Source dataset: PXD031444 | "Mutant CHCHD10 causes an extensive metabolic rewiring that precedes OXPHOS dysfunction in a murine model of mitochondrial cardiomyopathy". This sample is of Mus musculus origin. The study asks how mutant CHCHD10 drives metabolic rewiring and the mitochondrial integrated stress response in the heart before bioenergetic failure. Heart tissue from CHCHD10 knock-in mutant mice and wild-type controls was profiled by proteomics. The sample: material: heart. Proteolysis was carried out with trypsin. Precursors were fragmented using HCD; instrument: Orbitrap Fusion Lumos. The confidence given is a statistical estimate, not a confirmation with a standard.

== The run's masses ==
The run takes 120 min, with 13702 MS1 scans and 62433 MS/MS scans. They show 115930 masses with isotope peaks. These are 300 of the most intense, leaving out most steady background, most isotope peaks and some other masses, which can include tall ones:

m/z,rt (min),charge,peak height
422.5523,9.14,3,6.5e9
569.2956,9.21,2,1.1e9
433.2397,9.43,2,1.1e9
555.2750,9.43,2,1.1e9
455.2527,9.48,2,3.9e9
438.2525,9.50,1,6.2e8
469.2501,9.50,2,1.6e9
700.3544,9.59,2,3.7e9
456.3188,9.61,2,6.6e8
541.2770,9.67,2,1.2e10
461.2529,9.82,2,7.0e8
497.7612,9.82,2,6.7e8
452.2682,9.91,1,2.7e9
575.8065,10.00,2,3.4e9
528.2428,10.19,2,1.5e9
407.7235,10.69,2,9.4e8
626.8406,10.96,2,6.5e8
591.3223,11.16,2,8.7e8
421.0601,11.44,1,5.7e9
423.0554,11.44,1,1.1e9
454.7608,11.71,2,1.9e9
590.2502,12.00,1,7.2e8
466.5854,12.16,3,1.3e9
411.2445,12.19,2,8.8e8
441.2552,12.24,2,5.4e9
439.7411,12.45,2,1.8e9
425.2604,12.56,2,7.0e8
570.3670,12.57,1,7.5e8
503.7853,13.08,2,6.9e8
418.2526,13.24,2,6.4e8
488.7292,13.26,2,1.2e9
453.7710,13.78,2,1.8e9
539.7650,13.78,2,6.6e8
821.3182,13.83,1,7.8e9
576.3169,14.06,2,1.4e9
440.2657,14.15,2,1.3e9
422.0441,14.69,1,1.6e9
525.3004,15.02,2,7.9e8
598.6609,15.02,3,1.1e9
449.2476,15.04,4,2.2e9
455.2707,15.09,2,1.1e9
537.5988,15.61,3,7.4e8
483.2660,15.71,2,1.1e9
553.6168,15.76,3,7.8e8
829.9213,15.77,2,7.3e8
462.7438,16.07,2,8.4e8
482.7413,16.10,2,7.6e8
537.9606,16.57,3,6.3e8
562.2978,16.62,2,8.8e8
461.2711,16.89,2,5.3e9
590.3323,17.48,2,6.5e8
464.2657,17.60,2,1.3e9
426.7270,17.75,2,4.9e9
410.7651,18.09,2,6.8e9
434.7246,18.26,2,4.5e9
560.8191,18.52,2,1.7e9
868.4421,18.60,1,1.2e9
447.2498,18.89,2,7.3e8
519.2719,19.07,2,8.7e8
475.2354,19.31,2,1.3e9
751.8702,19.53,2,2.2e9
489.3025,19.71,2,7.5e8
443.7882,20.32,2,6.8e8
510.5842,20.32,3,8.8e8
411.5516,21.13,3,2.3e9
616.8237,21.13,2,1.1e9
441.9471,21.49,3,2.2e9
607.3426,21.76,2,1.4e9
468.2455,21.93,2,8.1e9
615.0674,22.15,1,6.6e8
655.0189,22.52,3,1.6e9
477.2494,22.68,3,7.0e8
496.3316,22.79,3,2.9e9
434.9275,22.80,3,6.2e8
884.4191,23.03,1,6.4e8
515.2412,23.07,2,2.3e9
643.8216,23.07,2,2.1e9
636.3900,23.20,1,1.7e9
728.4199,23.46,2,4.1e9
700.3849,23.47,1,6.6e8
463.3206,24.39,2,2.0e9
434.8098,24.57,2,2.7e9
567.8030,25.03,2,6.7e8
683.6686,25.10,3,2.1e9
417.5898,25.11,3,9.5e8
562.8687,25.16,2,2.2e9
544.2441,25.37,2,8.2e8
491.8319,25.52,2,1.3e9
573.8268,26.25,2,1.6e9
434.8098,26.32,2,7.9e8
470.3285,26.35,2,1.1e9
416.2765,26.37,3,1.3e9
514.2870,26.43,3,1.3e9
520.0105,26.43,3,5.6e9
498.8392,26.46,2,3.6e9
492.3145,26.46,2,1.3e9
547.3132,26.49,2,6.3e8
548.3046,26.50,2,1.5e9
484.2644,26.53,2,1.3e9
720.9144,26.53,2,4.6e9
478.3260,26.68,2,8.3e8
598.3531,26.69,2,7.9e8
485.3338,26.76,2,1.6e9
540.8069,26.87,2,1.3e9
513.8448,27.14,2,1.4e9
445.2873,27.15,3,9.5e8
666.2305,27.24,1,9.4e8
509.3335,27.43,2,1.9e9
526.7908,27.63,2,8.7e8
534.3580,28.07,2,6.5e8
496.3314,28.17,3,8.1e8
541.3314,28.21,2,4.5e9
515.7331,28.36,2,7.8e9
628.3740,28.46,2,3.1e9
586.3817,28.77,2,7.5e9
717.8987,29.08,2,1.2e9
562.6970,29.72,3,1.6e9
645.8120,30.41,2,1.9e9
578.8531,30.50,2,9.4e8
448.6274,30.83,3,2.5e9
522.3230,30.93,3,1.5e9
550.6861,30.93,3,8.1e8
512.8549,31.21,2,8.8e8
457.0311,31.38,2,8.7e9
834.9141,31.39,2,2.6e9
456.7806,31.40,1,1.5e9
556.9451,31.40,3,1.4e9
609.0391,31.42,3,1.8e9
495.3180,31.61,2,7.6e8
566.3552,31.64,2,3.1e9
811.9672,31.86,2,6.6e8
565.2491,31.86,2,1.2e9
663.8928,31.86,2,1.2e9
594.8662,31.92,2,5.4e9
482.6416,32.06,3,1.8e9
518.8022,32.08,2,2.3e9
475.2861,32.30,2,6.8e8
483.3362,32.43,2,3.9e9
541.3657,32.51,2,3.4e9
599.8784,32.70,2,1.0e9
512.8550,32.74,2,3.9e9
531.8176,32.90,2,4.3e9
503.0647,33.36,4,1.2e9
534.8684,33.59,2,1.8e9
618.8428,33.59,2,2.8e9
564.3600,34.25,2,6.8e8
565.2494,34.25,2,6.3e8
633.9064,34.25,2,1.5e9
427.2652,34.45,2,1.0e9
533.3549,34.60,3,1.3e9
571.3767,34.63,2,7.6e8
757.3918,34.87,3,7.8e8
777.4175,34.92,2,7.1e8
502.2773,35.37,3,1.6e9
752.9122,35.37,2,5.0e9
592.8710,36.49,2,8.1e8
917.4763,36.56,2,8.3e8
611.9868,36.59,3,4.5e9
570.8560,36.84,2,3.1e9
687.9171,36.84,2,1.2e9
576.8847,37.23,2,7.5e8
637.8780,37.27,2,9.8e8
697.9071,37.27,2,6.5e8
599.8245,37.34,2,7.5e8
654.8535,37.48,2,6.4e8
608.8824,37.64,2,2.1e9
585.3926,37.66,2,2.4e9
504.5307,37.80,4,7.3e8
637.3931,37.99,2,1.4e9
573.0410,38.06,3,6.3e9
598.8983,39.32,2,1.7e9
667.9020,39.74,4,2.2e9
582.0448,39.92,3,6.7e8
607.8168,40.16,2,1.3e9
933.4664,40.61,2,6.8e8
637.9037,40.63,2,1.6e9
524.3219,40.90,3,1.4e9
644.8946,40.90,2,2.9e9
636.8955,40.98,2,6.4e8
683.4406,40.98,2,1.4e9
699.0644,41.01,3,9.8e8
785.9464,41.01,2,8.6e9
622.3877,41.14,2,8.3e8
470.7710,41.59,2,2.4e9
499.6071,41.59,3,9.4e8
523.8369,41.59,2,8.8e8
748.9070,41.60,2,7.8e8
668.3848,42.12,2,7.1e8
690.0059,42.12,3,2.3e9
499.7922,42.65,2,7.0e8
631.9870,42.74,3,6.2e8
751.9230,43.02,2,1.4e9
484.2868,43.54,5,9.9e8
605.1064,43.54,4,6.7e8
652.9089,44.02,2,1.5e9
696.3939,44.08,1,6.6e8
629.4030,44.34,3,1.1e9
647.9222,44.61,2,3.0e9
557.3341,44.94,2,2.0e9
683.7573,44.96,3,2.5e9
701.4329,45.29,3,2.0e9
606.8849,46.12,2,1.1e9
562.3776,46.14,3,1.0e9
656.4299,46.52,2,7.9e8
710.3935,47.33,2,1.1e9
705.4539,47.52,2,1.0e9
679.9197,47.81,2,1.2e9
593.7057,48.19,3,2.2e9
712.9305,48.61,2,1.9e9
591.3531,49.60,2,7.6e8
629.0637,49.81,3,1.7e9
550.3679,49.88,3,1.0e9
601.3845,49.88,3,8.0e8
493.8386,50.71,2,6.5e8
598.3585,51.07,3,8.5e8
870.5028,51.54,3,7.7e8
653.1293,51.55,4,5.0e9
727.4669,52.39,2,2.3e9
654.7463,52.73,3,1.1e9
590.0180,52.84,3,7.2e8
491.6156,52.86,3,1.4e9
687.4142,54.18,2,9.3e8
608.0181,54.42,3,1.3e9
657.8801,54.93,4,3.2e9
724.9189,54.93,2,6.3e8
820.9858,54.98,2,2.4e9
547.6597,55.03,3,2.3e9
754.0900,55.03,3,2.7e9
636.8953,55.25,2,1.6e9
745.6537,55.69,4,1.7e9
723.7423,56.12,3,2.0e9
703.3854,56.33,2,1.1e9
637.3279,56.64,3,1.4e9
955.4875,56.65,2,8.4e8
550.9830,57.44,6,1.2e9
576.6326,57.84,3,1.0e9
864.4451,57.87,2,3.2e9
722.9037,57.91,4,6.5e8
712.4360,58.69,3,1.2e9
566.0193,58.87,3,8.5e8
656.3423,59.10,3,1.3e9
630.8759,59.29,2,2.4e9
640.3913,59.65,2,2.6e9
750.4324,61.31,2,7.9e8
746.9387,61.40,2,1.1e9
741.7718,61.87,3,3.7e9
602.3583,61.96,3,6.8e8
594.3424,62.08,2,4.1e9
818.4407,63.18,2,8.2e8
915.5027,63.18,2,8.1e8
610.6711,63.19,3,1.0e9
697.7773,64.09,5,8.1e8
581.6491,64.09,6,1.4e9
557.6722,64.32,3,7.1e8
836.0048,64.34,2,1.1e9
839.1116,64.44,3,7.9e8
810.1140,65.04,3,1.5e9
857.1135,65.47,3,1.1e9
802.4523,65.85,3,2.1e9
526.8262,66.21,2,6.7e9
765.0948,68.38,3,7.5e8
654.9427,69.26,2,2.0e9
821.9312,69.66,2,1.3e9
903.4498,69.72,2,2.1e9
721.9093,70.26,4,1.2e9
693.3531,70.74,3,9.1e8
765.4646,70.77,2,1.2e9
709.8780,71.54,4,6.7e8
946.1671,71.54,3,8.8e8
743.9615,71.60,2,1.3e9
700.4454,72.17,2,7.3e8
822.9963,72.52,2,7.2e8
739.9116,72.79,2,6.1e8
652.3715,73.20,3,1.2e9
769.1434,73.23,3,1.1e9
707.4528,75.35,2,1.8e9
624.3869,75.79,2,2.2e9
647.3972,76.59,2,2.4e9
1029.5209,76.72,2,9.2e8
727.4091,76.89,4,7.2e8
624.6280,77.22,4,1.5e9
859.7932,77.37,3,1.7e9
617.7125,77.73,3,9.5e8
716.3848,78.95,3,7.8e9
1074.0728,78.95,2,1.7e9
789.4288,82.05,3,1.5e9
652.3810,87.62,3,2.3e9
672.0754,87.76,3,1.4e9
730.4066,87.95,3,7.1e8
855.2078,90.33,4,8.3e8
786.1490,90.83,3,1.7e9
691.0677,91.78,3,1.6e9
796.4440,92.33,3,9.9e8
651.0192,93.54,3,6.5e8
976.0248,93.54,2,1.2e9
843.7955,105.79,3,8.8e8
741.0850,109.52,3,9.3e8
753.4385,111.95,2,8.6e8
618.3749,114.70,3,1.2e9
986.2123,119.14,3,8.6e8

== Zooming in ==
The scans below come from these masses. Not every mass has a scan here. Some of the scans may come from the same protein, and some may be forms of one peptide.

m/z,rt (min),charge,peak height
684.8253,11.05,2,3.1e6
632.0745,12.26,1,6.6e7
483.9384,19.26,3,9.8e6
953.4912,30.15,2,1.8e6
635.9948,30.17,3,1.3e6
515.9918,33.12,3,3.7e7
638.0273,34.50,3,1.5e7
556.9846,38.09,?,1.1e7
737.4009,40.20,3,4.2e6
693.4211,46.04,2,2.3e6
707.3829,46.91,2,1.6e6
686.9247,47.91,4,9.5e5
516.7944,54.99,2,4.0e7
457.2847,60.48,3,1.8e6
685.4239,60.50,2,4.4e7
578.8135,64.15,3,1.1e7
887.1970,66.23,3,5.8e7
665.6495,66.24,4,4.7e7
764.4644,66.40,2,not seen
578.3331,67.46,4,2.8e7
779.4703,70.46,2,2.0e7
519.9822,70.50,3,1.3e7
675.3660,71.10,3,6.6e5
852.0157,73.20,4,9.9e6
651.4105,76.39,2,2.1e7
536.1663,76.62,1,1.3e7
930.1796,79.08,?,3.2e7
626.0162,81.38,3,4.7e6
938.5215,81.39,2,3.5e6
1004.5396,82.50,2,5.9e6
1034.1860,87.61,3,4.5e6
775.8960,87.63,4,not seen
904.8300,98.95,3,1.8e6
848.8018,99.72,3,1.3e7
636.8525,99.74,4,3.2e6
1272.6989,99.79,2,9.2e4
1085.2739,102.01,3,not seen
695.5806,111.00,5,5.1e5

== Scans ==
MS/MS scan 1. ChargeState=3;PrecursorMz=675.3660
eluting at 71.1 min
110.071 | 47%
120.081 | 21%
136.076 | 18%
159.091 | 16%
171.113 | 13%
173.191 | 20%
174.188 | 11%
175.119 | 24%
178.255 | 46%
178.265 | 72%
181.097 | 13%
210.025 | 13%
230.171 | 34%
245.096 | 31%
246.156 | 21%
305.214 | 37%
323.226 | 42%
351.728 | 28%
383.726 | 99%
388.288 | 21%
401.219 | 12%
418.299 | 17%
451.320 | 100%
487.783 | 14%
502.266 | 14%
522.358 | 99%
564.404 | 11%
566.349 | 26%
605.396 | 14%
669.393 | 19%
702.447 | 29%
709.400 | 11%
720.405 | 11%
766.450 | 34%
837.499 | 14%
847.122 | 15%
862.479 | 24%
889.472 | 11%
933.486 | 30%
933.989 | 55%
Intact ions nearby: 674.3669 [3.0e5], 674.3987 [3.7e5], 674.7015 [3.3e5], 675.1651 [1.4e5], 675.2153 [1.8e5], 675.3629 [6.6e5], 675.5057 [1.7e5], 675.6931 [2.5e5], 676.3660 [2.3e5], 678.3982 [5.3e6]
Assigned peaks: y1 at 451.32, y2 at 522.36, y4^2+ at 383.73, whole tag at 305.21, y4 at 766.45, y4-CH4SO at 702.45, y4-CH4SO^2+ at 351.73, F immonium at 120.08, y3 at 669.39, b5 at 502.27, y3-CH4SO at 605.40, a2 at 171.11, b2-H2O at 181.10, int(PVGF) at 401.22
Interpretation: TPVGFIGLGNMGNPM[Oxidation]AK[TMTpro], medium

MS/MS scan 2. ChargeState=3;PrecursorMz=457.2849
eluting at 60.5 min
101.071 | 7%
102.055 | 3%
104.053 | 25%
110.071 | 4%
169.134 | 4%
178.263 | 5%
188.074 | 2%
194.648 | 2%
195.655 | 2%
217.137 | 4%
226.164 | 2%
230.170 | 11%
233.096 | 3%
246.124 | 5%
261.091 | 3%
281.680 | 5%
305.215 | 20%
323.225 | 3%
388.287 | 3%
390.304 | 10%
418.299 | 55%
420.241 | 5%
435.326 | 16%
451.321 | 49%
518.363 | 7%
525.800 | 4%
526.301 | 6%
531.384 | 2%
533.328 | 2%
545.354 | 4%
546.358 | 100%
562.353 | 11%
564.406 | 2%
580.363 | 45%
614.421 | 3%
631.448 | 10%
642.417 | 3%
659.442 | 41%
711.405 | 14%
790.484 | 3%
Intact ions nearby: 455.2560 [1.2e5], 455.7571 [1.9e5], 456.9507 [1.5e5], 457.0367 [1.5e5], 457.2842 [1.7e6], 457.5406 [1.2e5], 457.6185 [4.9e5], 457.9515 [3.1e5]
Assigned peaks: b3 at 546.36, y1 at 451.32, y2 at 580.36, b4 at 659.44, M immonium at 104.05, whole tag at 305.22, y3 at 711.41, y2-H2O at 562.35, a4 at 631.45, a3 at 518.36, y2-H2O^2+ at 281.68, int(ME-CO) at 233.10, int(ME) at 261.09, E immonium at 102.06, b5 at 790.48, y1^2+ at 226.16
Interpretation: [TMTpro]-AGLLMEK[TMTpro], fairly high

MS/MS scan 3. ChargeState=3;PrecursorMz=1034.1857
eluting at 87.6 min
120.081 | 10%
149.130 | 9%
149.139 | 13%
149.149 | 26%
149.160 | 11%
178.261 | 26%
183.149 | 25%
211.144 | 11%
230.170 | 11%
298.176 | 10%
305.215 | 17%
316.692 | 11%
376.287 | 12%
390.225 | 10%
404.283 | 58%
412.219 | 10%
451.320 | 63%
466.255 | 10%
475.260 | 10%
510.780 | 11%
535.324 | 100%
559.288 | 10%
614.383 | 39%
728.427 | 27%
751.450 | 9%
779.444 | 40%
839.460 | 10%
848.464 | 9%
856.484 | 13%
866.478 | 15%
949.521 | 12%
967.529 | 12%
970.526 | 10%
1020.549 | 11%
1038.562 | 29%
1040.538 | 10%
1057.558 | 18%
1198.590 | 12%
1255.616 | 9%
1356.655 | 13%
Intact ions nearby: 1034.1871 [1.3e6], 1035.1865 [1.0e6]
Assigned peaks: b2 at 535.32, y1 at 451.32, b1 at 404.28, b4 at 779.44, y2 at 614.38, b7 at 1038.56, y3 at 728.43, int(PL-CO) at 183.15, y6 at 1057.56, whole tag at 305.22, b5 at 866.48, b10 at 1356.66, y4 at 856.48, b6-H2O at 949.52, b6 at 967.53, a1 at 376.29, b8 at 1198.59, int(PL) at 211.14, b7-H2O at 1020.55, y4-NH3 at 839.46, y6-NH3 at 1040.54, int(PLSNF) at 559.29, int(PLS) at 298.18, F immonium at 120.08, y5 at 970.53, int(PLSN) at 412.22, a4 at 751.45, b5-H2O at 848.46, b9 at 1255.62
Interpretation: [TMTpro]-VMPFSTAC[Carbamidomethyl]GTPLSNFESNQNYK[TMTpro], high

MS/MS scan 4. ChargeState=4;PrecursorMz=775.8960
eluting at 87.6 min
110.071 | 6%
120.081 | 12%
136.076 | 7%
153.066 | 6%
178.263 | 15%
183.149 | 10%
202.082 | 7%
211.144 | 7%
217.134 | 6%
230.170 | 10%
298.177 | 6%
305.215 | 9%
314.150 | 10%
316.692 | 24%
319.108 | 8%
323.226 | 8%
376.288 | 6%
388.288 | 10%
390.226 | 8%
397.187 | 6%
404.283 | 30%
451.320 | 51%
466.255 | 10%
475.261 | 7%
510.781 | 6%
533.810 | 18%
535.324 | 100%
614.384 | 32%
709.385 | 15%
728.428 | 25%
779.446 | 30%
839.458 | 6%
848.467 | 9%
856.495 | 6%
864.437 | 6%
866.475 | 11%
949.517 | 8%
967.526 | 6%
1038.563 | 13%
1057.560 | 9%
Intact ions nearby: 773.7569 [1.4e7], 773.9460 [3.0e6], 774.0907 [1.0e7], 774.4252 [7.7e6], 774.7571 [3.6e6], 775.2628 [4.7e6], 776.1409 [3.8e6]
Same neutral mass as scan 3, in a different charge state and at about the same time. The peaks in common include that scan's b4, b5, b6, b7, y1, y2, y3 and y6.
Assigned peaks: b2 at 535.32, y1 at 451.32, y2 at 614.38, b1 at 404.28, b4 at 779.45, y3 at 728.43, b7 at 1038.56, F immonium at 120.08, b5 at 866.48, int(PL-CO) at 183.15, whole tag at 305.22, b5-H2O at 848.47, y6 at 1057.56, int(C[Carbamidomethyl]GT) at 319.11, b6-H2O at 949.52, Y immonium at 136.08, int(PL) at 211.14, int(SN) at 202.08, b6 at 967.53, a1 at 376.29, int(PLS) at 298.18, y4-NH3 at 839.46, y12-NH3^2+ at 864.44
Interpretation: [TMTpro]-VMPFSTAC[Carbamidomethyl]GTPLSNFESNQNYK[TMTpro], fairly high

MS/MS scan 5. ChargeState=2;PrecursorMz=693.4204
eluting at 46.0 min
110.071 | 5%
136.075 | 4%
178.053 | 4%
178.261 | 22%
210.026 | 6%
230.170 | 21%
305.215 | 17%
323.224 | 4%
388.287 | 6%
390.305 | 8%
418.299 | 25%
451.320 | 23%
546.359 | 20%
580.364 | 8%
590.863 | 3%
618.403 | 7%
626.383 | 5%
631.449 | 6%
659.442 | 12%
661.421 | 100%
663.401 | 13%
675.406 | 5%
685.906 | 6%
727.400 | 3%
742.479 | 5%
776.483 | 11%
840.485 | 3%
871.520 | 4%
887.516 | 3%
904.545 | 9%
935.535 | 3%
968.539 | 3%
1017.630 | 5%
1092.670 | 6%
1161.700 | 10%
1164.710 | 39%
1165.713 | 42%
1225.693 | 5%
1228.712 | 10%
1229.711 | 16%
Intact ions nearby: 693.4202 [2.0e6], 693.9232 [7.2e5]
Compared with scan 2, the neutral mass is about 15.99 Da heavier. Shared peaks include that scan's b3, b4, y1 and y2. Moved by the same mass: scan 2's y3 to 727.40.
Assigned peaks: p-CH4SO^2+ at 661.42, y1 at 451.32, b3 at 546.36, whole tag at 305.22, y3-CH4SO at 663.40, b4 at 659.44, y4-CH4SO at 776.48, y2 at 580.36, a4 at 631.45, b5-CH4SO at 742.48, b6-CH4SO at 871.52, y3 at 727.40, y4 at 840.49
Interpretation: [TMTpro]-AGLLM[Oxidation]EK[TMTpro], fairly high

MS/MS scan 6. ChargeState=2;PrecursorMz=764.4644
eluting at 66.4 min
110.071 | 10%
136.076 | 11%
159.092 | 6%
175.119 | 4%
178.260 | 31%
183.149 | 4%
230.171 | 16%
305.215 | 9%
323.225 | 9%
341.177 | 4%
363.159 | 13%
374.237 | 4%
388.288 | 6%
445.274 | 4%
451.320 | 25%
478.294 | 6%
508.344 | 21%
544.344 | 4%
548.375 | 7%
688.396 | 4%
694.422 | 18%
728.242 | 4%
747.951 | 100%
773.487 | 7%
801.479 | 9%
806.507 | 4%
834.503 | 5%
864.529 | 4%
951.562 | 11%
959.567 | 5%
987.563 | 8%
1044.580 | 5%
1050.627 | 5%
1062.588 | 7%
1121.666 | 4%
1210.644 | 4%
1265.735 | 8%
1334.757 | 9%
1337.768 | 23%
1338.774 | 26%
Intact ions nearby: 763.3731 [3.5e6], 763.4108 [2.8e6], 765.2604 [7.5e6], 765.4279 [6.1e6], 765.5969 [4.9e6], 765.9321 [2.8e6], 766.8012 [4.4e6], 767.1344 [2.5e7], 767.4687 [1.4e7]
Assigned peaks: none made
Interpretation: unidentified

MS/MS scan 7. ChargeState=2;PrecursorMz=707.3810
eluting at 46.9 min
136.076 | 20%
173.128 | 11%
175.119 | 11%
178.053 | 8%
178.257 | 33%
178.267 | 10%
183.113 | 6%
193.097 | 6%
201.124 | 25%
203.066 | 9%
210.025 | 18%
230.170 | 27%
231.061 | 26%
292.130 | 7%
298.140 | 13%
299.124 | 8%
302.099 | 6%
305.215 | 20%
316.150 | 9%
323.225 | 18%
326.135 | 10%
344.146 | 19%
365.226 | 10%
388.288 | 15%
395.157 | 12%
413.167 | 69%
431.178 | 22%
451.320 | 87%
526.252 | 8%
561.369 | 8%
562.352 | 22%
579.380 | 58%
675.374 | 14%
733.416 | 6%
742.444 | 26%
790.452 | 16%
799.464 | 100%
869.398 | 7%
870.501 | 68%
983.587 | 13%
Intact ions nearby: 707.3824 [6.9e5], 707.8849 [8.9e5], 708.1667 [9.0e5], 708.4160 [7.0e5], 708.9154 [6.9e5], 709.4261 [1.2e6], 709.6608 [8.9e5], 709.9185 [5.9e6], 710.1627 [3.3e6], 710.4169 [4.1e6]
Assigned peaks: y4 at 799.46, y1 at 451.32, b4-H2O at 413.17, y5 at 870.50, y2 at 579.38, y3 at 742.44, b2 at 231.06, int(LS) at 201.12, y2-NH3 at 562.35, b4 at 431.18, whole tag at 305.22, Y immonium at 136.08, b3 at 344.15, y6 at 983.59, int(LS-CO) at 173.13, b3-H2O at 326.14, a2 at 203.07, a3 at 316.15, y2-H2O at 561.37, b5-H2O at 526.25, int(YQ) at 292.13, int(LS-H2O) at 183.11
Interpretation: DDLSLAGYQK[TMTpro], high

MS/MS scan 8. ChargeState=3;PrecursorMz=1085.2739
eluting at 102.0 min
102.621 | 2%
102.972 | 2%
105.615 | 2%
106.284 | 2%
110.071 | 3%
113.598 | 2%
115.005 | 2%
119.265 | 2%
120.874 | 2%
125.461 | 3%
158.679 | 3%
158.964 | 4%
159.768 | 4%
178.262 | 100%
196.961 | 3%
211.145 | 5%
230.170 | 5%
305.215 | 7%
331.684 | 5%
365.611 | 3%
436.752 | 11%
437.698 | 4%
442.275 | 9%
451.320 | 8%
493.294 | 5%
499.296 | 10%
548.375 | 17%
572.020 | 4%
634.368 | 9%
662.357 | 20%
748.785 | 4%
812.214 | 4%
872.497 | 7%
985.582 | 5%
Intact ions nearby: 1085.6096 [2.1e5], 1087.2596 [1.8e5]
Assigned peaks: b3 at 662.36, b5^2+ at 436.75, b2 at 499.30, a3 at 634.37, b1 at 442.28, y1 at 451.32, whole tag at 305.22, b5 at 872.50, b3^2+ at 331.68, b6^2+ at 493.29, b6 at 985.58, H immonium at 110.07
Interpretation: [TMTpro]-HGYPLILYDVFPDVC[Carbamidomethyl]K[TMTpro]EFK[TMTpro] via the M+1 peak, fairly high

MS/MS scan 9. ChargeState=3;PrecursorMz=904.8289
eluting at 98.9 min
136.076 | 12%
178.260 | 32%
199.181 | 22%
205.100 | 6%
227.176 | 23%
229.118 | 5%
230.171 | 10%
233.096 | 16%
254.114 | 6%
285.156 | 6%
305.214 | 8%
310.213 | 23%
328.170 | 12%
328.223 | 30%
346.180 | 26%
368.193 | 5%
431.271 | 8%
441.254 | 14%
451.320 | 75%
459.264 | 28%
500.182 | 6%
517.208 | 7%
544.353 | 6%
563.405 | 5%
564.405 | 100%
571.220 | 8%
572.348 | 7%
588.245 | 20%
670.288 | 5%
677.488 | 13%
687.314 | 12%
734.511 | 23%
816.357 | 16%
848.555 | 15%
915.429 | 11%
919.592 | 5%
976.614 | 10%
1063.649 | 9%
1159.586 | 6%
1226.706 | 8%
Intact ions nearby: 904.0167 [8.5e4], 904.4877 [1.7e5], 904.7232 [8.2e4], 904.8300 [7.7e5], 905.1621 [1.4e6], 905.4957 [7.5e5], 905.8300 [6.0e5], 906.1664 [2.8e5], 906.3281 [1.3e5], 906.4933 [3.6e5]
Assigned peaks: y2 at 564.41, y1 at 451.32, b3 at 328.22, b4 at 459.26, int(ITM) at 346.18, b3-H2O at 310.21, y4 at 734.51, b2 at 227.18, a2 at 199.18, int(PSSMNA) at 588.25, int(TM) at 233.10, y5 at 848.56, b4-H2O at 441.25, y3 at 677.49, int(ITM-H2O) at 328.17, Y immonium at 136.08, y7 at 976.61, y8 at 1063.65, y9 at 1226.71, a4 at 431.27, whole tag at 305.21, b5 at 572.35, int(PSSMN) at 517.21, int(TM-CO) at 205.10, b11 at 1159.59, int(NAV) at 285.16, a5 at 544.35, y6 at 919.59, int(VE) at 229.12
Interpretation: IITMLPSSMNAVEVYSGANGILK[TMTpro], high

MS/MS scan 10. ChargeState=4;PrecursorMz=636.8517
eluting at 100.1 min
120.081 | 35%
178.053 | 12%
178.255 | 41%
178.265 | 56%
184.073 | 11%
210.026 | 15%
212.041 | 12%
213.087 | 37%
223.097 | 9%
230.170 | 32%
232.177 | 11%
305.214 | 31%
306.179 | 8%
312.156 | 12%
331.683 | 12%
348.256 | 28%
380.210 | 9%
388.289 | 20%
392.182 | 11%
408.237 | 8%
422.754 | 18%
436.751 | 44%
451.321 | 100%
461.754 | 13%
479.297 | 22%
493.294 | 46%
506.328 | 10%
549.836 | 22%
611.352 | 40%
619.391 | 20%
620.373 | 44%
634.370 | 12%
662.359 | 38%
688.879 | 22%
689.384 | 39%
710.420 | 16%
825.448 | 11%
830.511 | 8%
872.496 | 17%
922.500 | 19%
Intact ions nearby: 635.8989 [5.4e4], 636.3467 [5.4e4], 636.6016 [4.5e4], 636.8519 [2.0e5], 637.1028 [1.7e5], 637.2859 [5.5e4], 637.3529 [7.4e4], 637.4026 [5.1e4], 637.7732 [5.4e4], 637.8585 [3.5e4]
Assigned peaks: y1 at 451.32, b6^2+ at 493.29, b5^2+ at 436.75, y2 at 611.35, b3 at 662.36, int(PD) at 213.09, F immonium at 120.08, whole tag at 305.21, b9^2+ at 688.88, b7^2+ at 549.84, y5 at 922.50, b5 at 872.50, y3 at 710.42, y5^2+ at 461.75, int(PDV) at 312.16, b3^2+ at 331.68, a3 at 634.37, y4 at 825.45, int(LYD) at 392.18, b4^2+ at 380.21, y2^2+ at 306.18
Interpretation: [TMTpro]-HGYPLILYDVFPDVC[Carbamidomethyl]K[TMTpro], high

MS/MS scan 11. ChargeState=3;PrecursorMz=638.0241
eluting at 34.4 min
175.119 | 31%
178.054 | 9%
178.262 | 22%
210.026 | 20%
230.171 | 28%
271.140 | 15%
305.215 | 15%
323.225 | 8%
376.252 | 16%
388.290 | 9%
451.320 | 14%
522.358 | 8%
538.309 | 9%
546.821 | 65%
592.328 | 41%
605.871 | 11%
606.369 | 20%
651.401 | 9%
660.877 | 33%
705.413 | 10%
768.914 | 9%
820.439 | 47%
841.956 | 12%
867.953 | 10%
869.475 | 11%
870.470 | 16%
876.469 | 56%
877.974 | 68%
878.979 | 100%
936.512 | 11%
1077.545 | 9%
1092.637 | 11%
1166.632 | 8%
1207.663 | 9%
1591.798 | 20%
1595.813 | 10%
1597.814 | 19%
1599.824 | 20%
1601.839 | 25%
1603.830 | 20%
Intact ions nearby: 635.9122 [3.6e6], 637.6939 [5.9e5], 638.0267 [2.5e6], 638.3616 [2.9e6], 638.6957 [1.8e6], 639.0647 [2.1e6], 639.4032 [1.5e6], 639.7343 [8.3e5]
Assigned peaks: y6^2+ at 546.82, b5 at 820.44, b3 at 592.33, y8^2+ at 660.88, y1 at 175.12, b1 at 376.25, whole tag at 305.22, b10^2+ at 869.48, y6 at 1092.64, b4 at 705.41, y6-NH3^2+ at 538.31, y7 at 1207.66, b7 at 1077.55, y10^2+ at 768.91
Interpretation: [TMTpro]-ATDLDQEVK[TMTpro]ER, fairly high

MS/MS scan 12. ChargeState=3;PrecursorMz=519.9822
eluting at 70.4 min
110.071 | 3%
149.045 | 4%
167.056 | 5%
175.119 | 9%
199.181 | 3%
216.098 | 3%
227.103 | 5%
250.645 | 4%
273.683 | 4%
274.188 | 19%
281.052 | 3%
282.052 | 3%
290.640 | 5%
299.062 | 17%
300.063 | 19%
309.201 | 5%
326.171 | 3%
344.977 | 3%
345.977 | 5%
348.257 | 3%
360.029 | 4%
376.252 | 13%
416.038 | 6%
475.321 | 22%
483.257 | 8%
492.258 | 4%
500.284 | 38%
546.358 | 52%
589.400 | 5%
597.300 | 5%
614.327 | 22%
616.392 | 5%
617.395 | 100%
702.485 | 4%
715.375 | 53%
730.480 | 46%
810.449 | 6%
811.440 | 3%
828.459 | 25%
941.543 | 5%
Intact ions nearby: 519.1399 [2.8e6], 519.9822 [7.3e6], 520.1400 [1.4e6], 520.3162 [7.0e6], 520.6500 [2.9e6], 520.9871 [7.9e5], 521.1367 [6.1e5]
Assigned peaks: b4 at 617.40, y6 at 715.38, b3 at 546.36, b5 at 730.48, y4 at 500.28, y7 at 828.46, b2 at 475.32, y5 at 614.33, y2 at 274.19, b1 at 376.25, y1 at 175.12, y4-NH3 at 483.26, y7-H2O at 810.45, int(PE) at 227.10, y8 at 941.54, y5-NH3 at 597.30, a4 at 589.40, y4^2+ at 250.65, a5 at 702.49, y7-NH3 at 811.44, int(TN) at 216.10, int(PEV) at 326.17, a1 at 348.26
Interpretation: [TMTpro]-AVAALLTNPEVR, high

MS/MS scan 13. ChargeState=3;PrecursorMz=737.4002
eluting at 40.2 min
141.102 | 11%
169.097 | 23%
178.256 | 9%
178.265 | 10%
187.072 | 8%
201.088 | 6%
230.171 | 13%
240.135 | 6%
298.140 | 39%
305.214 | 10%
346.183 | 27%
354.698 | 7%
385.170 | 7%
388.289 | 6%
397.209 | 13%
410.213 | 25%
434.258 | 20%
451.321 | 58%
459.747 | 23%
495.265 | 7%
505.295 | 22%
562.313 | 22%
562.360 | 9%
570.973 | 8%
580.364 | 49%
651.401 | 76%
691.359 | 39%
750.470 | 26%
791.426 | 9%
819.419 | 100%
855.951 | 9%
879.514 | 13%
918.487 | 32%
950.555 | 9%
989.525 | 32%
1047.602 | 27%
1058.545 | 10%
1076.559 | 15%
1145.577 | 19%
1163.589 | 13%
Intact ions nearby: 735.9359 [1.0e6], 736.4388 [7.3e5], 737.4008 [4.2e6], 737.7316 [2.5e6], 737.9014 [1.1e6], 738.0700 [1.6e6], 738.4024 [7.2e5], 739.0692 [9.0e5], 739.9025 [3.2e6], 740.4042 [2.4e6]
Assigned peaks: b5 at 819.42, y3 at 651.40, y1 at 451.32, y2 at 580.36, int(PAE) at 298.14, b4 at 691.36, b7 at 989.53, b6 at 918.49, y7 at 1047.60, y4 at 750.47, int(PA) at 169.10, b2 at 505.30, b3 at 562.31, b1 at 434.26, b9-H2O at 1145.58, b8 at 1076.56, int(PAEV) at 397.21, b9 at 1163.59, y5 at 879.51, int(PA-CO) at 141.10, whole tag at 305.21, b8-H2O at 1058.55, a5 at 791.43, y6 at 950.56, int(GE) at 187.07, int(SPAE) at 385.17, int(AE) at 201.09
Interpretation: [TMTpro]-EAGEQVASSPAEVAEK[TMTpro], high

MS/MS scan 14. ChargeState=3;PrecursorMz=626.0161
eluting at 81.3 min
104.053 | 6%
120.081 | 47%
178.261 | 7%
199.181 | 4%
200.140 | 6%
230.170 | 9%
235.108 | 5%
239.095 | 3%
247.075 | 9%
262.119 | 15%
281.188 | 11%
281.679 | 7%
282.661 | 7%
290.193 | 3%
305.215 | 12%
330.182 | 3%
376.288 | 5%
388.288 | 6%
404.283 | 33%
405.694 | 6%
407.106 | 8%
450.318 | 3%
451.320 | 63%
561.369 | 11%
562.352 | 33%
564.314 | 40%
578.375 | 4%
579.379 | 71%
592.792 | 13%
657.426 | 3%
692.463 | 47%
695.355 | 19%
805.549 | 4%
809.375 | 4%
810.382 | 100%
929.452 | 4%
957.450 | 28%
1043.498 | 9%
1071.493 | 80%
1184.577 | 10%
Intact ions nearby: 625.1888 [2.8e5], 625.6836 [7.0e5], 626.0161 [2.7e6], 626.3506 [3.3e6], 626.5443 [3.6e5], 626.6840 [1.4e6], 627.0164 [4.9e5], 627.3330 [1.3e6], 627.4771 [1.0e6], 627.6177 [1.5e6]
Assigned peaks: b4 at 810.38, b6 at 1071.49, y2 at 579.38, y1 at 451.32, F immonium at 120.08, y3 at 692.46, b2 at 564.31, y2-NH3 at 562.35, b1 at 404.28, b5 at 957.45, b3 at 695.36, int(FN) at 262.12, whole tag at 305.22, y2-H2O at 561.37, b7 at 1184.58, a6 at 1043.50, int(MD) at 247.08, int(C[Carbamidomethyl]MD) at 407.11, y2-NH3^2+ at 281.68, M immonium at 104.05, a1 at 376.29, a5 at 929.45, y4 at 805.55, y2^2+ at 290.19
Interpretation: [TMTpro]-VC[Carbamidomethyl]MDFNIIQK[TMTpro], high

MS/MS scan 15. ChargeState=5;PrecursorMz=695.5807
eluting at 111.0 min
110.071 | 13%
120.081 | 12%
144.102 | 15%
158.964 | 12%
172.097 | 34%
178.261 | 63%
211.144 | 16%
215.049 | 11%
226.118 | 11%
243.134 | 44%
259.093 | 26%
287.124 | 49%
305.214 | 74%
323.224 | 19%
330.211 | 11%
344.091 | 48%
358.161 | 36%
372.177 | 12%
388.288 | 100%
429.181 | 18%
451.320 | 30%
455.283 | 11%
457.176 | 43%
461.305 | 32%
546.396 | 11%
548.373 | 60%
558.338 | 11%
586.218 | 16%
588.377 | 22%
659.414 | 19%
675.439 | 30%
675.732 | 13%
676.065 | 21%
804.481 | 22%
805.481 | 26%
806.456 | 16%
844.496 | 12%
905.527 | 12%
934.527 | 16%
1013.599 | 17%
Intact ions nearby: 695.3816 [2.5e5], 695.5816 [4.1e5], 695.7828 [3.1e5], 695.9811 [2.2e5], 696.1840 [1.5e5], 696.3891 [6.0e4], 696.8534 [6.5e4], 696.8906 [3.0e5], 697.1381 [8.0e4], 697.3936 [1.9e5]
Assigned peaks: none made
Interpretation: no reliable match

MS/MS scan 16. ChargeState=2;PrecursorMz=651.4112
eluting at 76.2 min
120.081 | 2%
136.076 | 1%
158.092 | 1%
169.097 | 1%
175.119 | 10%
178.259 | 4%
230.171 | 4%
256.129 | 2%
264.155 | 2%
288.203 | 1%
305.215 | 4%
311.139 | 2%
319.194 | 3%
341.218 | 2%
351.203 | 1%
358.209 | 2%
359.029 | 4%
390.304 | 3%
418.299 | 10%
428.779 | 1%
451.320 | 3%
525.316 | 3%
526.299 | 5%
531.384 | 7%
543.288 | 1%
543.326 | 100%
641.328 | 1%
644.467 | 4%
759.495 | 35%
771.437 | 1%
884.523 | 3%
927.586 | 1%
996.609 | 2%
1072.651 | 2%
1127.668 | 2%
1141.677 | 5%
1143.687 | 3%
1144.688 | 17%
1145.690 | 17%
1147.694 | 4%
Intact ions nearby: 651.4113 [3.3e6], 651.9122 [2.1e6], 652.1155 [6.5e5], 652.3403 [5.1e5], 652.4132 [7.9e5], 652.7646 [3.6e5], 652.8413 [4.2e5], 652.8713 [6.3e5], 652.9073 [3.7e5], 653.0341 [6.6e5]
Assigned peaks: y5 at 543.33, b4 at 759.50, b1 at 418.30, y1 at 175.12, b2 at 531.38, y5-NH3 at 526.30, b3 at 644.47, whole tag at 305.22, a1 at 390.30, y8 at 884.52, y5-H2O at 525.32, y3-NH3 at 358.21, int(PAS) at 256.13, b7-H2O at 996.61, y1-NH3 at 158.09, b6 at 927.59, int(PA) at 169.10, y7 at 771.44, y2 at 288.20, y6-NH3 at 641.33
Interpretation: [TMTpro]-LLIDPASLR, high

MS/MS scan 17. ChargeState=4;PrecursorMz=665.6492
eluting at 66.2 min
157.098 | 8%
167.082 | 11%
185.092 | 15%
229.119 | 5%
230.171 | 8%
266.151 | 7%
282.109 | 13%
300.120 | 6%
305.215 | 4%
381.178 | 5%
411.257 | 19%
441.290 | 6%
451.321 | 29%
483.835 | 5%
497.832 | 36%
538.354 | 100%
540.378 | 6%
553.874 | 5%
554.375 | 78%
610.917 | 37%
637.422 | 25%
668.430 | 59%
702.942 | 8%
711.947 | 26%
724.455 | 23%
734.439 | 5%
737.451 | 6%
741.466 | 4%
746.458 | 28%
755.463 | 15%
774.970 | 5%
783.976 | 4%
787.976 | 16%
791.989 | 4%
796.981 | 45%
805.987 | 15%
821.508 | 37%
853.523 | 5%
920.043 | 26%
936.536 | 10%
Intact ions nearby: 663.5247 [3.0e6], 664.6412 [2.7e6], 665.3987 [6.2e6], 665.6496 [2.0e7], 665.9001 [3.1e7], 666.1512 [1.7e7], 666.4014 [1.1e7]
Assigned peaks: y2 at 538.35, b5^2+ at 554.38, b7^2+ at 668.43, b10-H2O^2+ at 796.98, b6^2+ at 610.92, y5 at 821.51, b4^2+ at 497.83, y1 at 451.32, b9-H2O^2+ at 746.46, b12^2+ at 920.04, b8^2+ at 711.95, y3 at 637.42, y4 at 724.46, y5^2+ at 411.26, int(PS) at 185.09, b9^2+ at 755.46, b10^2+ at 805.99, int(DPS-H2O) at 282.11, int(PS-H2O) at 167.08, y6 at 936.54, b8-H2O^2+ at 702.94, int(PS-CO) at 157.10, b3^2+ at 441.29, int(DPS) at 300.12, int(ID) at 229.12, b11-H2O^2+ at 853.52, whole tag at 305.22
Interpretation: [TMTpro]-K[TMTpro]GSLLIDSSTIDPSVSK[TMTpro], high

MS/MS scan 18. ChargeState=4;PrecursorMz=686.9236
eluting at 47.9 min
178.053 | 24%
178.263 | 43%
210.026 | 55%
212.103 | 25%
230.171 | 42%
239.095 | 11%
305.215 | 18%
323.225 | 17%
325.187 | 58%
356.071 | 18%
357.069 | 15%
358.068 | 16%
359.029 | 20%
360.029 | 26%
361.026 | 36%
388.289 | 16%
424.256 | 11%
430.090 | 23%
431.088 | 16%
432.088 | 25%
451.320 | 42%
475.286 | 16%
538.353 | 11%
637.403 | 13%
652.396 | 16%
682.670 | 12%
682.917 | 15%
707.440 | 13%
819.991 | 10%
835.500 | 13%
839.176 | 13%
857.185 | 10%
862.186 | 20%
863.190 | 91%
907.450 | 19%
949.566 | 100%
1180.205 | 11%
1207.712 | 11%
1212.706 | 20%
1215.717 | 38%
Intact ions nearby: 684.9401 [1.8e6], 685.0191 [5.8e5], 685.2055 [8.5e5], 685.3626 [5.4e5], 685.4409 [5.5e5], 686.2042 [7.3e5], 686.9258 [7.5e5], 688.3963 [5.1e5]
Assigned peaks: y1 at 451.32, whole tag at 305.22, p-NH3^4+ M+1 at 682.92, b8^3+ at 637.40, y4 at 835.50, y3 at 707.44, p-NH3^4+ at 682.67, y8^2+ at 819.99
Interpretation: [TMTpro]-K[TMTpro]QQLEELK[TMTpro]QQQK[TMTpro], fairly high

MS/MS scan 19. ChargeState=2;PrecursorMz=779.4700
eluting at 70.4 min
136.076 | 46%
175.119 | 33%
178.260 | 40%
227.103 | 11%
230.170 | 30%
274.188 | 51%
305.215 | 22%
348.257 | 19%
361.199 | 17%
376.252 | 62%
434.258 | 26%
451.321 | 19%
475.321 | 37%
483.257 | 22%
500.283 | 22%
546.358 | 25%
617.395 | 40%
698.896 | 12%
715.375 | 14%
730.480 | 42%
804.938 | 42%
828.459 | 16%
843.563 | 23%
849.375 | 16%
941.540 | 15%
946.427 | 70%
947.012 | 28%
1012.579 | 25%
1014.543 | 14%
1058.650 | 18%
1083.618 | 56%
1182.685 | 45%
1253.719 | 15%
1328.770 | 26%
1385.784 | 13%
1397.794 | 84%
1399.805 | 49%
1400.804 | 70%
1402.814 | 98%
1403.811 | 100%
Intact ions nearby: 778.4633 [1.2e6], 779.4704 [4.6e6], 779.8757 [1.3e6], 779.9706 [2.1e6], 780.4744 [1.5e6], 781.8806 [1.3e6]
Same neutral mass as scan 12, in a different charge state and at about the same time. The peaks in common include scan 12's b4, b5, y1, y2, y4, y6, y7 and y8.
Assigned peaks: b1 at 376.25, y10 at 1083.62, y2 at 274.19, y11 at 1182.69, b5 at 730.48, b4 at 617.40, b2 at 475.32, y1 at 175.12, y9 at 1012.58, b3 at 546.36, b6 at 843.56, y4-NH3 at 483.26, whole tag at 305.22, y4 at 500.28, a1 at 348.26, b8 at 1058.65, y7 at 828.46, y8 at 941.54, y6 at 715.38
Interpretation: [TMTpro]-AVAALLTNPEVR, high

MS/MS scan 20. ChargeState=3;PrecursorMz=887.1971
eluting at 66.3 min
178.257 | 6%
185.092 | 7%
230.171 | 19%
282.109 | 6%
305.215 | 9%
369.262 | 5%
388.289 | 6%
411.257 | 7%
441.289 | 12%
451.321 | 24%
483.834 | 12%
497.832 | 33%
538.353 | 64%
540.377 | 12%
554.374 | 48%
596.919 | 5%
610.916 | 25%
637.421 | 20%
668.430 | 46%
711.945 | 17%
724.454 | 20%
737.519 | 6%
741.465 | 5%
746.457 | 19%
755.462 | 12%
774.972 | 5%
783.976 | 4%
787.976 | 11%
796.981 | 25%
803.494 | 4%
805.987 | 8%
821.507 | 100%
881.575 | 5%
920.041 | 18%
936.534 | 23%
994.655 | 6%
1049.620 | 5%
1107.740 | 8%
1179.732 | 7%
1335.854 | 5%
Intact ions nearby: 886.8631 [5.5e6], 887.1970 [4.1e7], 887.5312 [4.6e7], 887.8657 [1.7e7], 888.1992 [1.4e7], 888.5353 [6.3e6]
The same neutral mass as scan 17, at another charge and at about the same time. The peaks in common include that scan's b12^2+, y1, y2, y3, y4, y5, y5^2+ and y6.
Assigned peaks: y5 at 821.51, y2 at 538.35, b5^2+ at 554.37, b7^2+ at 668.43, b4^2+ at 497.83, b6^2+ at 610.92, b10-H2O^2+ at 796.98, y1 at 451.32, y6 at 936.53, y3 at 637.42, y4 at 724.45, b9-H2O^2+ at 746.46, b12^2+ at 920.04, b8^2+ at 711.95, b9^2+ at 755.46, b3^2+ at 441.29, whole tag at 305.22, b5 at 1107.74, b10^2+ at 805.99, int(PS) at 185.09, y5^2+ at 411.26, b1 at 737.52, b4 at 994.66, y7 at 1049.62, b7 at 1335.85, b3 at 881.58, b1^2+ at 369.26, y5-H2O at 803.49
Interpretation: [TMTpro]-K[TMTpro]GSLLIDSSTIDPSVSK[TMTpro], high

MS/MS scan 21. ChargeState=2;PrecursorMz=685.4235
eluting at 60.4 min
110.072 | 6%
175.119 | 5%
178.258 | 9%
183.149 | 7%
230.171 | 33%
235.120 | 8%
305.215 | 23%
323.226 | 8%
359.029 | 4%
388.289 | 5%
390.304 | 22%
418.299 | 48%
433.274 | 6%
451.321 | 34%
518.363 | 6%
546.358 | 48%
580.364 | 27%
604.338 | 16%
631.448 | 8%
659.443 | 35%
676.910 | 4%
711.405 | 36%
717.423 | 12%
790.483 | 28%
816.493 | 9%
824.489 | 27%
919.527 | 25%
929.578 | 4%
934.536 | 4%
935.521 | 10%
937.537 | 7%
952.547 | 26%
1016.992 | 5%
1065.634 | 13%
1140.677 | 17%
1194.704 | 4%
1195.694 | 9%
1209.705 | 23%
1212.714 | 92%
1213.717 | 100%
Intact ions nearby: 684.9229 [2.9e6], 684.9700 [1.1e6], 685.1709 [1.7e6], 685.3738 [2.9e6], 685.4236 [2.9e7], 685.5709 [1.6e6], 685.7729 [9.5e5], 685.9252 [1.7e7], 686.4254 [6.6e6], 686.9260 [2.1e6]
Same neutral mass as scan 2, at another charge and at about the same time. Shared peaks include that scan's b3, b4, b5, y1, y2 and y3.
Assigned peaks: b3 at 546.36, y3 at 711.41, b4 at 659.44, y1 at 451.32, b5 at 790.48, y4 at 824.49, y2 at 580.36, b6 at 919.53, whole tag at 305.22, a4 at 631.45, b2 at 433.27, a3 at 518.36, p-NH3^2+ at 676.91
Interpretation: [TMTpro]-AGLLMEK[TMTpro], high

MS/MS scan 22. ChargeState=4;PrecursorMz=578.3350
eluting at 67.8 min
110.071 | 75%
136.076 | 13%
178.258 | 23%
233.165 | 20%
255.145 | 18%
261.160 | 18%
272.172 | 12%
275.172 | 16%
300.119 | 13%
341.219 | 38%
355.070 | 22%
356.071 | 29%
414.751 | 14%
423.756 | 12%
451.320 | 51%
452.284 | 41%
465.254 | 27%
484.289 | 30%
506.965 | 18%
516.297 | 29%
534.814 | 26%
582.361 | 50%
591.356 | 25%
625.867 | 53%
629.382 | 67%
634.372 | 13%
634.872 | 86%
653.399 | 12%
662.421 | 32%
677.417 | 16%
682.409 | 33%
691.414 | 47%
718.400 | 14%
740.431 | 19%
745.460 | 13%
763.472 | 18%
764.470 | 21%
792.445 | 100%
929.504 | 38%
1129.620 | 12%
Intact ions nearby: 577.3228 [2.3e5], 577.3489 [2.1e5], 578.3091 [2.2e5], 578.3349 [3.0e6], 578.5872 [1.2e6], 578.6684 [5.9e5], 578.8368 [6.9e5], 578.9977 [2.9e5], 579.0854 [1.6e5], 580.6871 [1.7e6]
Assigned peaks: y6 at 792.45, b6^2+ at 634.87, H immonium at 110.07, y5 at 629.38, b6-H2O^2+ at 625.87, b7^2+ at 691.41, y7 at 929.50, b7-H2O^2+ at 682.41, b3^2+ at 484.29, y4 at 516.30, y7^2+ at 465.25, b4^2+ at 534.81, b5^2+ at 591.36, b8^3+ at 506.97, y2-NH3 at 255.15, Y immonium at 136.08, y2 at 272.17, y9 at 1129.62
Interpretation: [TMTpro]-DK[TMTpro]DTLSIHYLMLPR, high

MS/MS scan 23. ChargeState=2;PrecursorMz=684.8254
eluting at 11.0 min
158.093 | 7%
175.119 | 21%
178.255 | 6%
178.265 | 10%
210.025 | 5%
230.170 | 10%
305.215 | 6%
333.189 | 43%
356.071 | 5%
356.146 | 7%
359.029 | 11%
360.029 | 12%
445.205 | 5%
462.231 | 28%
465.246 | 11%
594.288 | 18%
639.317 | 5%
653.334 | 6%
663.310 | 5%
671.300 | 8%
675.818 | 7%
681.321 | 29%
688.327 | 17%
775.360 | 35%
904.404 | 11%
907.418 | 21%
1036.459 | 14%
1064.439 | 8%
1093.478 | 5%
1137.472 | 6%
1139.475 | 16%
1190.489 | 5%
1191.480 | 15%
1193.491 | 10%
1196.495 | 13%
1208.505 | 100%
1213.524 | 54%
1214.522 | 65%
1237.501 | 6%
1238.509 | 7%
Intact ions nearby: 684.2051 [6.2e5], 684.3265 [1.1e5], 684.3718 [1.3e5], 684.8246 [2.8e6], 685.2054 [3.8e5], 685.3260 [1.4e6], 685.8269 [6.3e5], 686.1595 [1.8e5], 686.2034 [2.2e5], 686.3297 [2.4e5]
Assigned peaks: y3 at 333.19, y7 at 775.36, b3 at 681.32, y4 at 462.23, b5 at 907.42, y1 at 175.12, b2 at 594.29, y6 at 688.33, b6 at 1036.46, b1 at 465.25, y8 at 904.40, y6-NH3 at 671.30, p-H2O^2+ at 675.82, y1-NH3 at 158.09, int(PEE) at 356.15, whole tag at 305.22, y4-NH3 at 445.21, b7 at 1093.48, b3-H2O at 663.31
Interpretation: [TMTpro]-C[Carbamidomethyl]ESPEEGTR, high

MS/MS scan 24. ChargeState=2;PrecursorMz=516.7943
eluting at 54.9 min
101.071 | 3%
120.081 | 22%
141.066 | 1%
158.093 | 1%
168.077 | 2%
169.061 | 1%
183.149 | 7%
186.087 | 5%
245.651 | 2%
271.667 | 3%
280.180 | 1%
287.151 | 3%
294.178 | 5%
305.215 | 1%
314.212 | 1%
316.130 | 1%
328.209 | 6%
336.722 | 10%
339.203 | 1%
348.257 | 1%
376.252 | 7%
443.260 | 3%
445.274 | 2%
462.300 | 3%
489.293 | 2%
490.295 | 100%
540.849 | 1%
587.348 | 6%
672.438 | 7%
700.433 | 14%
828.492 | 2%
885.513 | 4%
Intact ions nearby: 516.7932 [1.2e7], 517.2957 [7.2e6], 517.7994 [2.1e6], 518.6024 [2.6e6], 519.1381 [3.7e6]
Assigned peaks: none made
Interpretation: unidentified

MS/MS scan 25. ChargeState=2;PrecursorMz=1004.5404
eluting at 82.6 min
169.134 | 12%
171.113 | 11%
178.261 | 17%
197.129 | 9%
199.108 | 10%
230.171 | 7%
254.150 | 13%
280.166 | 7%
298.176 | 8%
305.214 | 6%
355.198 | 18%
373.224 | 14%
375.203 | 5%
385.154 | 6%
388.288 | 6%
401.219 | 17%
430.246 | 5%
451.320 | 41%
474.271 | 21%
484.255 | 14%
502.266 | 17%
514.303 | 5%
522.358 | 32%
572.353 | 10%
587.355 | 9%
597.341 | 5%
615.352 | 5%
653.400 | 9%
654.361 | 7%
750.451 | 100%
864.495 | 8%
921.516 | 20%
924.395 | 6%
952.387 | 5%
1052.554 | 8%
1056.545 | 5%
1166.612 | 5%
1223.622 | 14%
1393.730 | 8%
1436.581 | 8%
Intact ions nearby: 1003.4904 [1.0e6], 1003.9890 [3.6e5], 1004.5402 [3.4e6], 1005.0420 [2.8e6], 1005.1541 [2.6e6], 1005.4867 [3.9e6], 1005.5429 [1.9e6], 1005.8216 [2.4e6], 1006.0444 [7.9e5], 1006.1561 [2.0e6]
Assigned peaks: y4 at 750.45, y1 at 451.32, y2 at 522.36, a5 at 474.27, y6 at 921.52, b4 at 355.20, b5 at 502.27, int(PVGF) at 401.22, b5-H2O at 484.26, y9 at 1223.62, int(PVG) at 254.15, int(PV-CO) at 169.13, a2 at 171.11, b2 at 199.11, int(PV) at 197.13, y3 at 653.40, a6 at 587.36, y7 at 1052.55, y11 at 1393.73, b3 at 298.18, y5 at 864.50, b7-H2O at 654.36, b3-H2O at 280.17, whole tag at 305.21, b6 at 615.35, b6-H2O at 597.34, int(PVGFI) at 514.30, int(GFIG) at 375.20
Interpretation: TPVGFIGLGNMGNPMAK[TMTpro], high

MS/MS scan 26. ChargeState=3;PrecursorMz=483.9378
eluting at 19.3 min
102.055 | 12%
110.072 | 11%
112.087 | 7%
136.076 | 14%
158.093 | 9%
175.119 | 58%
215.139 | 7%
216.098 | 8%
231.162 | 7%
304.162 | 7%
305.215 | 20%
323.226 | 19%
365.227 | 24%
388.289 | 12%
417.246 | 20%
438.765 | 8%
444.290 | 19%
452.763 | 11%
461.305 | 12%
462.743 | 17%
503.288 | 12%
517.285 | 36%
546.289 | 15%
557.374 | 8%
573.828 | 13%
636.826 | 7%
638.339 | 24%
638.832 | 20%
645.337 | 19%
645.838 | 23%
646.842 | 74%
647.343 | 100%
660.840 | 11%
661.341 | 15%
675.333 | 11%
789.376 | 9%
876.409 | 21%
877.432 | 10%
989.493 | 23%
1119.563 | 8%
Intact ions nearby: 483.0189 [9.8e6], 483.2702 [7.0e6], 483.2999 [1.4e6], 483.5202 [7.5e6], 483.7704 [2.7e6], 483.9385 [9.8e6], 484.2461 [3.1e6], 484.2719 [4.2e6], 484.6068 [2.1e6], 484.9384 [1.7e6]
Assigned peaks: y1 at 175.12, b6^2+ at 517.29, y8 at 989.49, y7 at 876.41, y3 at 417.25, whole tag at 305.22, y4 at 546.29, b7^2+ at 573.83, E immonium at 102.06, y5 at 675.33, b5^2+ at 452.76, y1-NH3 at 158.09, y6 at 789.38, b2-NH3 at 557.37, R-NH3 immonium at 112.09, b1^2+ at 231.16, y2 at 304.16
Interpretation: [TMTpro]-RLSNEELER, high

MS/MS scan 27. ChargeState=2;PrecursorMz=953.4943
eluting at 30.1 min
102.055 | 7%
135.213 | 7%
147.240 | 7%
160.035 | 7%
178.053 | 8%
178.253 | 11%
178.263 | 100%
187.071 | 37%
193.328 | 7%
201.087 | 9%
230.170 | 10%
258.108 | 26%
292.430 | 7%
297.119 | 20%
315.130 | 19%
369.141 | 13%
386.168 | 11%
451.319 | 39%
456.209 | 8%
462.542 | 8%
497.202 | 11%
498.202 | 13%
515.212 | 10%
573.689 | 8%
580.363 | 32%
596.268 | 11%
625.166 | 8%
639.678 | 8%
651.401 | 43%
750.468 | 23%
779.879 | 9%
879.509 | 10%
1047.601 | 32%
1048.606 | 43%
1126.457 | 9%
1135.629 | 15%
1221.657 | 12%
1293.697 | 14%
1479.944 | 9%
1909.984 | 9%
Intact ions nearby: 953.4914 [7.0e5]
Against scan 13, the neutral mass is about 304.20 Da lighter. Shared peaks include scan 13's y1, y2, y3, y4, y5 and y7. Shifted by that mass: that scan's b2 to 201.09, b3 to 258.11, b5 to 515.21.
Assigned peaks: y3 at 651.40, y1 at 451.32, int(GE) at 187.07, y7 at 1047.60, y2 at 580.36, b3 at 258.11, y4 at 750.47, int(GEQ-H2O) at 297.12, int(GEQ) at 315.13, b4-H2O at 369.14, y9 at 1221.66, int(AGEQ) at 386.17, b6-H2O at 596.27, b5-H2O at 497.20, y5 at 879.51, b5 at 515.21, b2 at 201.09, a1 at 102.06
Interpretation: EAGEQVASSPAEVAEK[TMTpro], high

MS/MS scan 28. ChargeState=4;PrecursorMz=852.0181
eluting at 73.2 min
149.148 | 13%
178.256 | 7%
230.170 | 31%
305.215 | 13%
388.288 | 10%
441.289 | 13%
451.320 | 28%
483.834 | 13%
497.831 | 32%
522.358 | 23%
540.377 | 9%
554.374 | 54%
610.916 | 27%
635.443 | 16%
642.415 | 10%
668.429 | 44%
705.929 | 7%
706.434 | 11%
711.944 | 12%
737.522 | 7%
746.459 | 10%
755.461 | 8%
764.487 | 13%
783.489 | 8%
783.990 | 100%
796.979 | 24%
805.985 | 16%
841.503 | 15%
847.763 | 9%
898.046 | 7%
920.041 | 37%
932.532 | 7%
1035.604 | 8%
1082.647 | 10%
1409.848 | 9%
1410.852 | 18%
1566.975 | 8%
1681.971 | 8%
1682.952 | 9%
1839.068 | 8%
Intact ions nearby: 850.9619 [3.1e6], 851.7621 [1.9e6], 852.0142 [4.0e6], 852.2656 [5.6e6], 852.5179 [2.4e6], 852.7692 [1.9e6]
Compared with scan 20, the neutral mass is about 745.47 Da heavier. The peaks in common include that scan's b5^2+, b6^2+, b7^2+, b8^2+, b9^2+, b10^2+, b12^2+ and y1. Moved by the same mass, divided by the ion's charge: scan 20's y5 to 1566.98 (y9 here), y5^2+ to 783.99 (y9^2+ here).
Assigned peaks: y9^2+ at 783.99, b5^2+ at 554.37, b7^2+ at 668.43, b12^2+ at 920.04, b4^2+ at 497.83, y1 at 451.32, b6^2+ at 610.92, b10-H2O^2+ at 796.98, y2 at 522.36, y3 at 635.44, b10^2+ at 805.99, y10^2+ at 841.50, whole tag at 305.22, y4 at 764.49, b3^2+ at 441.29, b8^2+ at 711.94, y6^2+ at 642.42, p-NH3^4+ at 847.76, y14^2+ at 1035.60, y9 at 1566.98, b12 at 1839.07, b9^2+ at 755.46, int(PSVSK[TMTpro]E) at 932.53, b1 at 737.52, y11^2+ at 898.05
Interpretation: [TMTpro]-K[TMTpro]GSLLIDSSTIDPSVSK[TMTpro]ELAK[TMTpro], high

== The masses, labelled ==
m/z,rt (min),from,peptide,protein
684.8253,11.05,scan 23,[TMTpro]-C[Carbamidomethyl]ESPEEGTR,Cand2
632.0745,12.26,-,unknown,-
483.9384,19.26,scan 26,[TMTpro]-RLSNEELER,Iars1
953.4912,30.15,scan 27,EAGEQVASSPAEVAEK[TMTpro],Hibadh
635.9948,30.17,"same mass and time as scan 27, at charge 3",EAGEQVASSPAEVAEK[TMTpro],Hibadh
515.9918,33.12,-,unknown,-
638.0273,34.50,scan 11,[TMTpro]-ATDLDQEVK[TMTpro]ER,Cand2
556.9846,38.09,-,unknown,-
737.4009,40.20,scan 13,[TMTpro]-EAGEQVASSPAEVAEK[TMTpro],Hibadh
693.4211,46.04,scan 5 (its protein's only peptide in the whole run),[TMTpro]-AGLLM[Oxidation]EK[TMTpro],Muc5b (rests on one peptide)
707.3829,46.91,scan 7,DDLSLAGYQK[TMTpro],Twf2
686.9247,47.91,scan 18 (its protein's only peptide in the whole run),[TMTpro]-K[TMTpro]QQLEELK[TMTpro]QQQK[TMTpro],Gnl3 (rests on one peptide)
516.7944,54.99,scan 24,unknown,-
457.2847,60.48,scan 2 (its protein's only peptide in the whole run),[TMTpro]-AGLLMEK[TMTpro],Muc5b (rests on one peptide)
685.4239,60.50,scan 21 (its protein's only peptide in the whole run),[TMTpro]-AGLLMEK[TMTpro],Muc5b (rests on one peptide)
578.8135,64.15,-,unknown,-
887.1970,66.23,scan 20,[TMTpro]-K[TMTpro]GSLLIDSSTIDPSVSK[TMTpro],Hibadh
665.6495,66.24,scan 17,[TMTpro]-K[TMTpro]GSLLIDSSTIDPSVSK[TMTpro],Hibadh
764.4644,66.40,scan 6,unknown,-
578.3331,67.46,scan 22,[TMTpro]-DK[TMTpro]DTLSIHYLMLPR,Iars1
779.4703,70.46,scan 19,[TMTpro]-AVAALLTNPEVR,Cand2
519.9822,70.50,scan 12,[TMTpro]-AVAALLTNPEVR,Cand2
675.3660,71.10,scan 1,TPVGFIGLGNMGNPM[Oxidation]AK[TMTpro] (uncertain),"Hibadh, if the peptide is right"
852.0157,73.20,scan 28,[TMTpro]-K[TMTpro]GSLLIDSSTIDPSVSK[TMTpro]ELAK[TMTpro],Hibadh
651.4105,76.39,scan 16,[TMTpro]-LLIDPASLR,Iars1
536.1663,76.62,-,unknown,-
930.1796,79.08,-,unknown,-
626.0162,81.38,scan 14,[TMTpro]-VC[Carbamidomethyl]MDFNIIQK[TMTpro],Iars1
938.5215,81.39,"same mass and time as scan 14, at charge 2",[TMTpro]-VC[Carbamidomethyl]MDFNIIQK[TMTpro],Iars1
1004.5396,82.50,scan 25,TPVGFIGLGNMGNPMAK[TMTpro],Hibadh
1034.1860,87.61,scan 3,[TMTpro]-VMPFSTAC[Carbamidomethyl]GTPLSNFESNQNYK[TMTpro],Iars1
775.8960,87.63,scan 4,[TMTpro]-VMPFSTAC[Carbamidomethyl]GTPLSNFESNQNYK[TMTpro],Iars1
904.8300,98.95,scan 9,IITMLPSSMNAVEVYSGANGILK[TMTpro],Hibadh
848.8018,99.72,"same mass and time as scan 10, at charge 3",[TMTpro]-HGYPLILYDVFPDVC[Carbamidomethyl]K[TMTpro],Hibadh
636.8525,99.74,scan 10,[TMTpro]-HGYPLILYDVFPDVC[Carbamidomethyl]K[TMTpro],Hibadh
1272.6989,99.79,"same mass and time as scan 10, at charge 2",[TMTpro]-HGYPLILYDVFPDVC[Carbamidomethyl]K[TMTpro],Hibadh
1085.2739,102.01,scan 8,[TMTpro]-HGYPLILYDVFPDVC[Carbamidomethyl]K[TMTpro]EFK[TMTpro] via the M+1 peak,Hibadh
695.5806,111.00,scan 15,unknown,-

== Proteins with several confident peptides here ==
- Scans 3, 4, 14, 16, 22 and 26: 5 peptides of Isoleucine--tRNA ligase, cytoplasmic (Iars1, Q8BU30). These scans cover residues 178-199, 335-344, 786-808 and 918-926 of its 1262 residues.
- Scans 8, 9, 10, 13, 17, 20, 25, 27 and 28: 7 peptides of 3-hydroxyisobutyrate dehydrogenase, mitochondrial (Hibadh, Q99L13). These scans cover residues 39-55, 60-94, 98-120 and 124-144 of its 335 residues. Scan 1 may belong here too.
- Scans 11, 12, 19 and 23: 3 peptides of Cullin-associated NEDD8-dissociated protein 2 (Cand2, Q6ZQ73). These scans cover residues 579-589, 944-952 and 1183-1194 of its 1235 residues.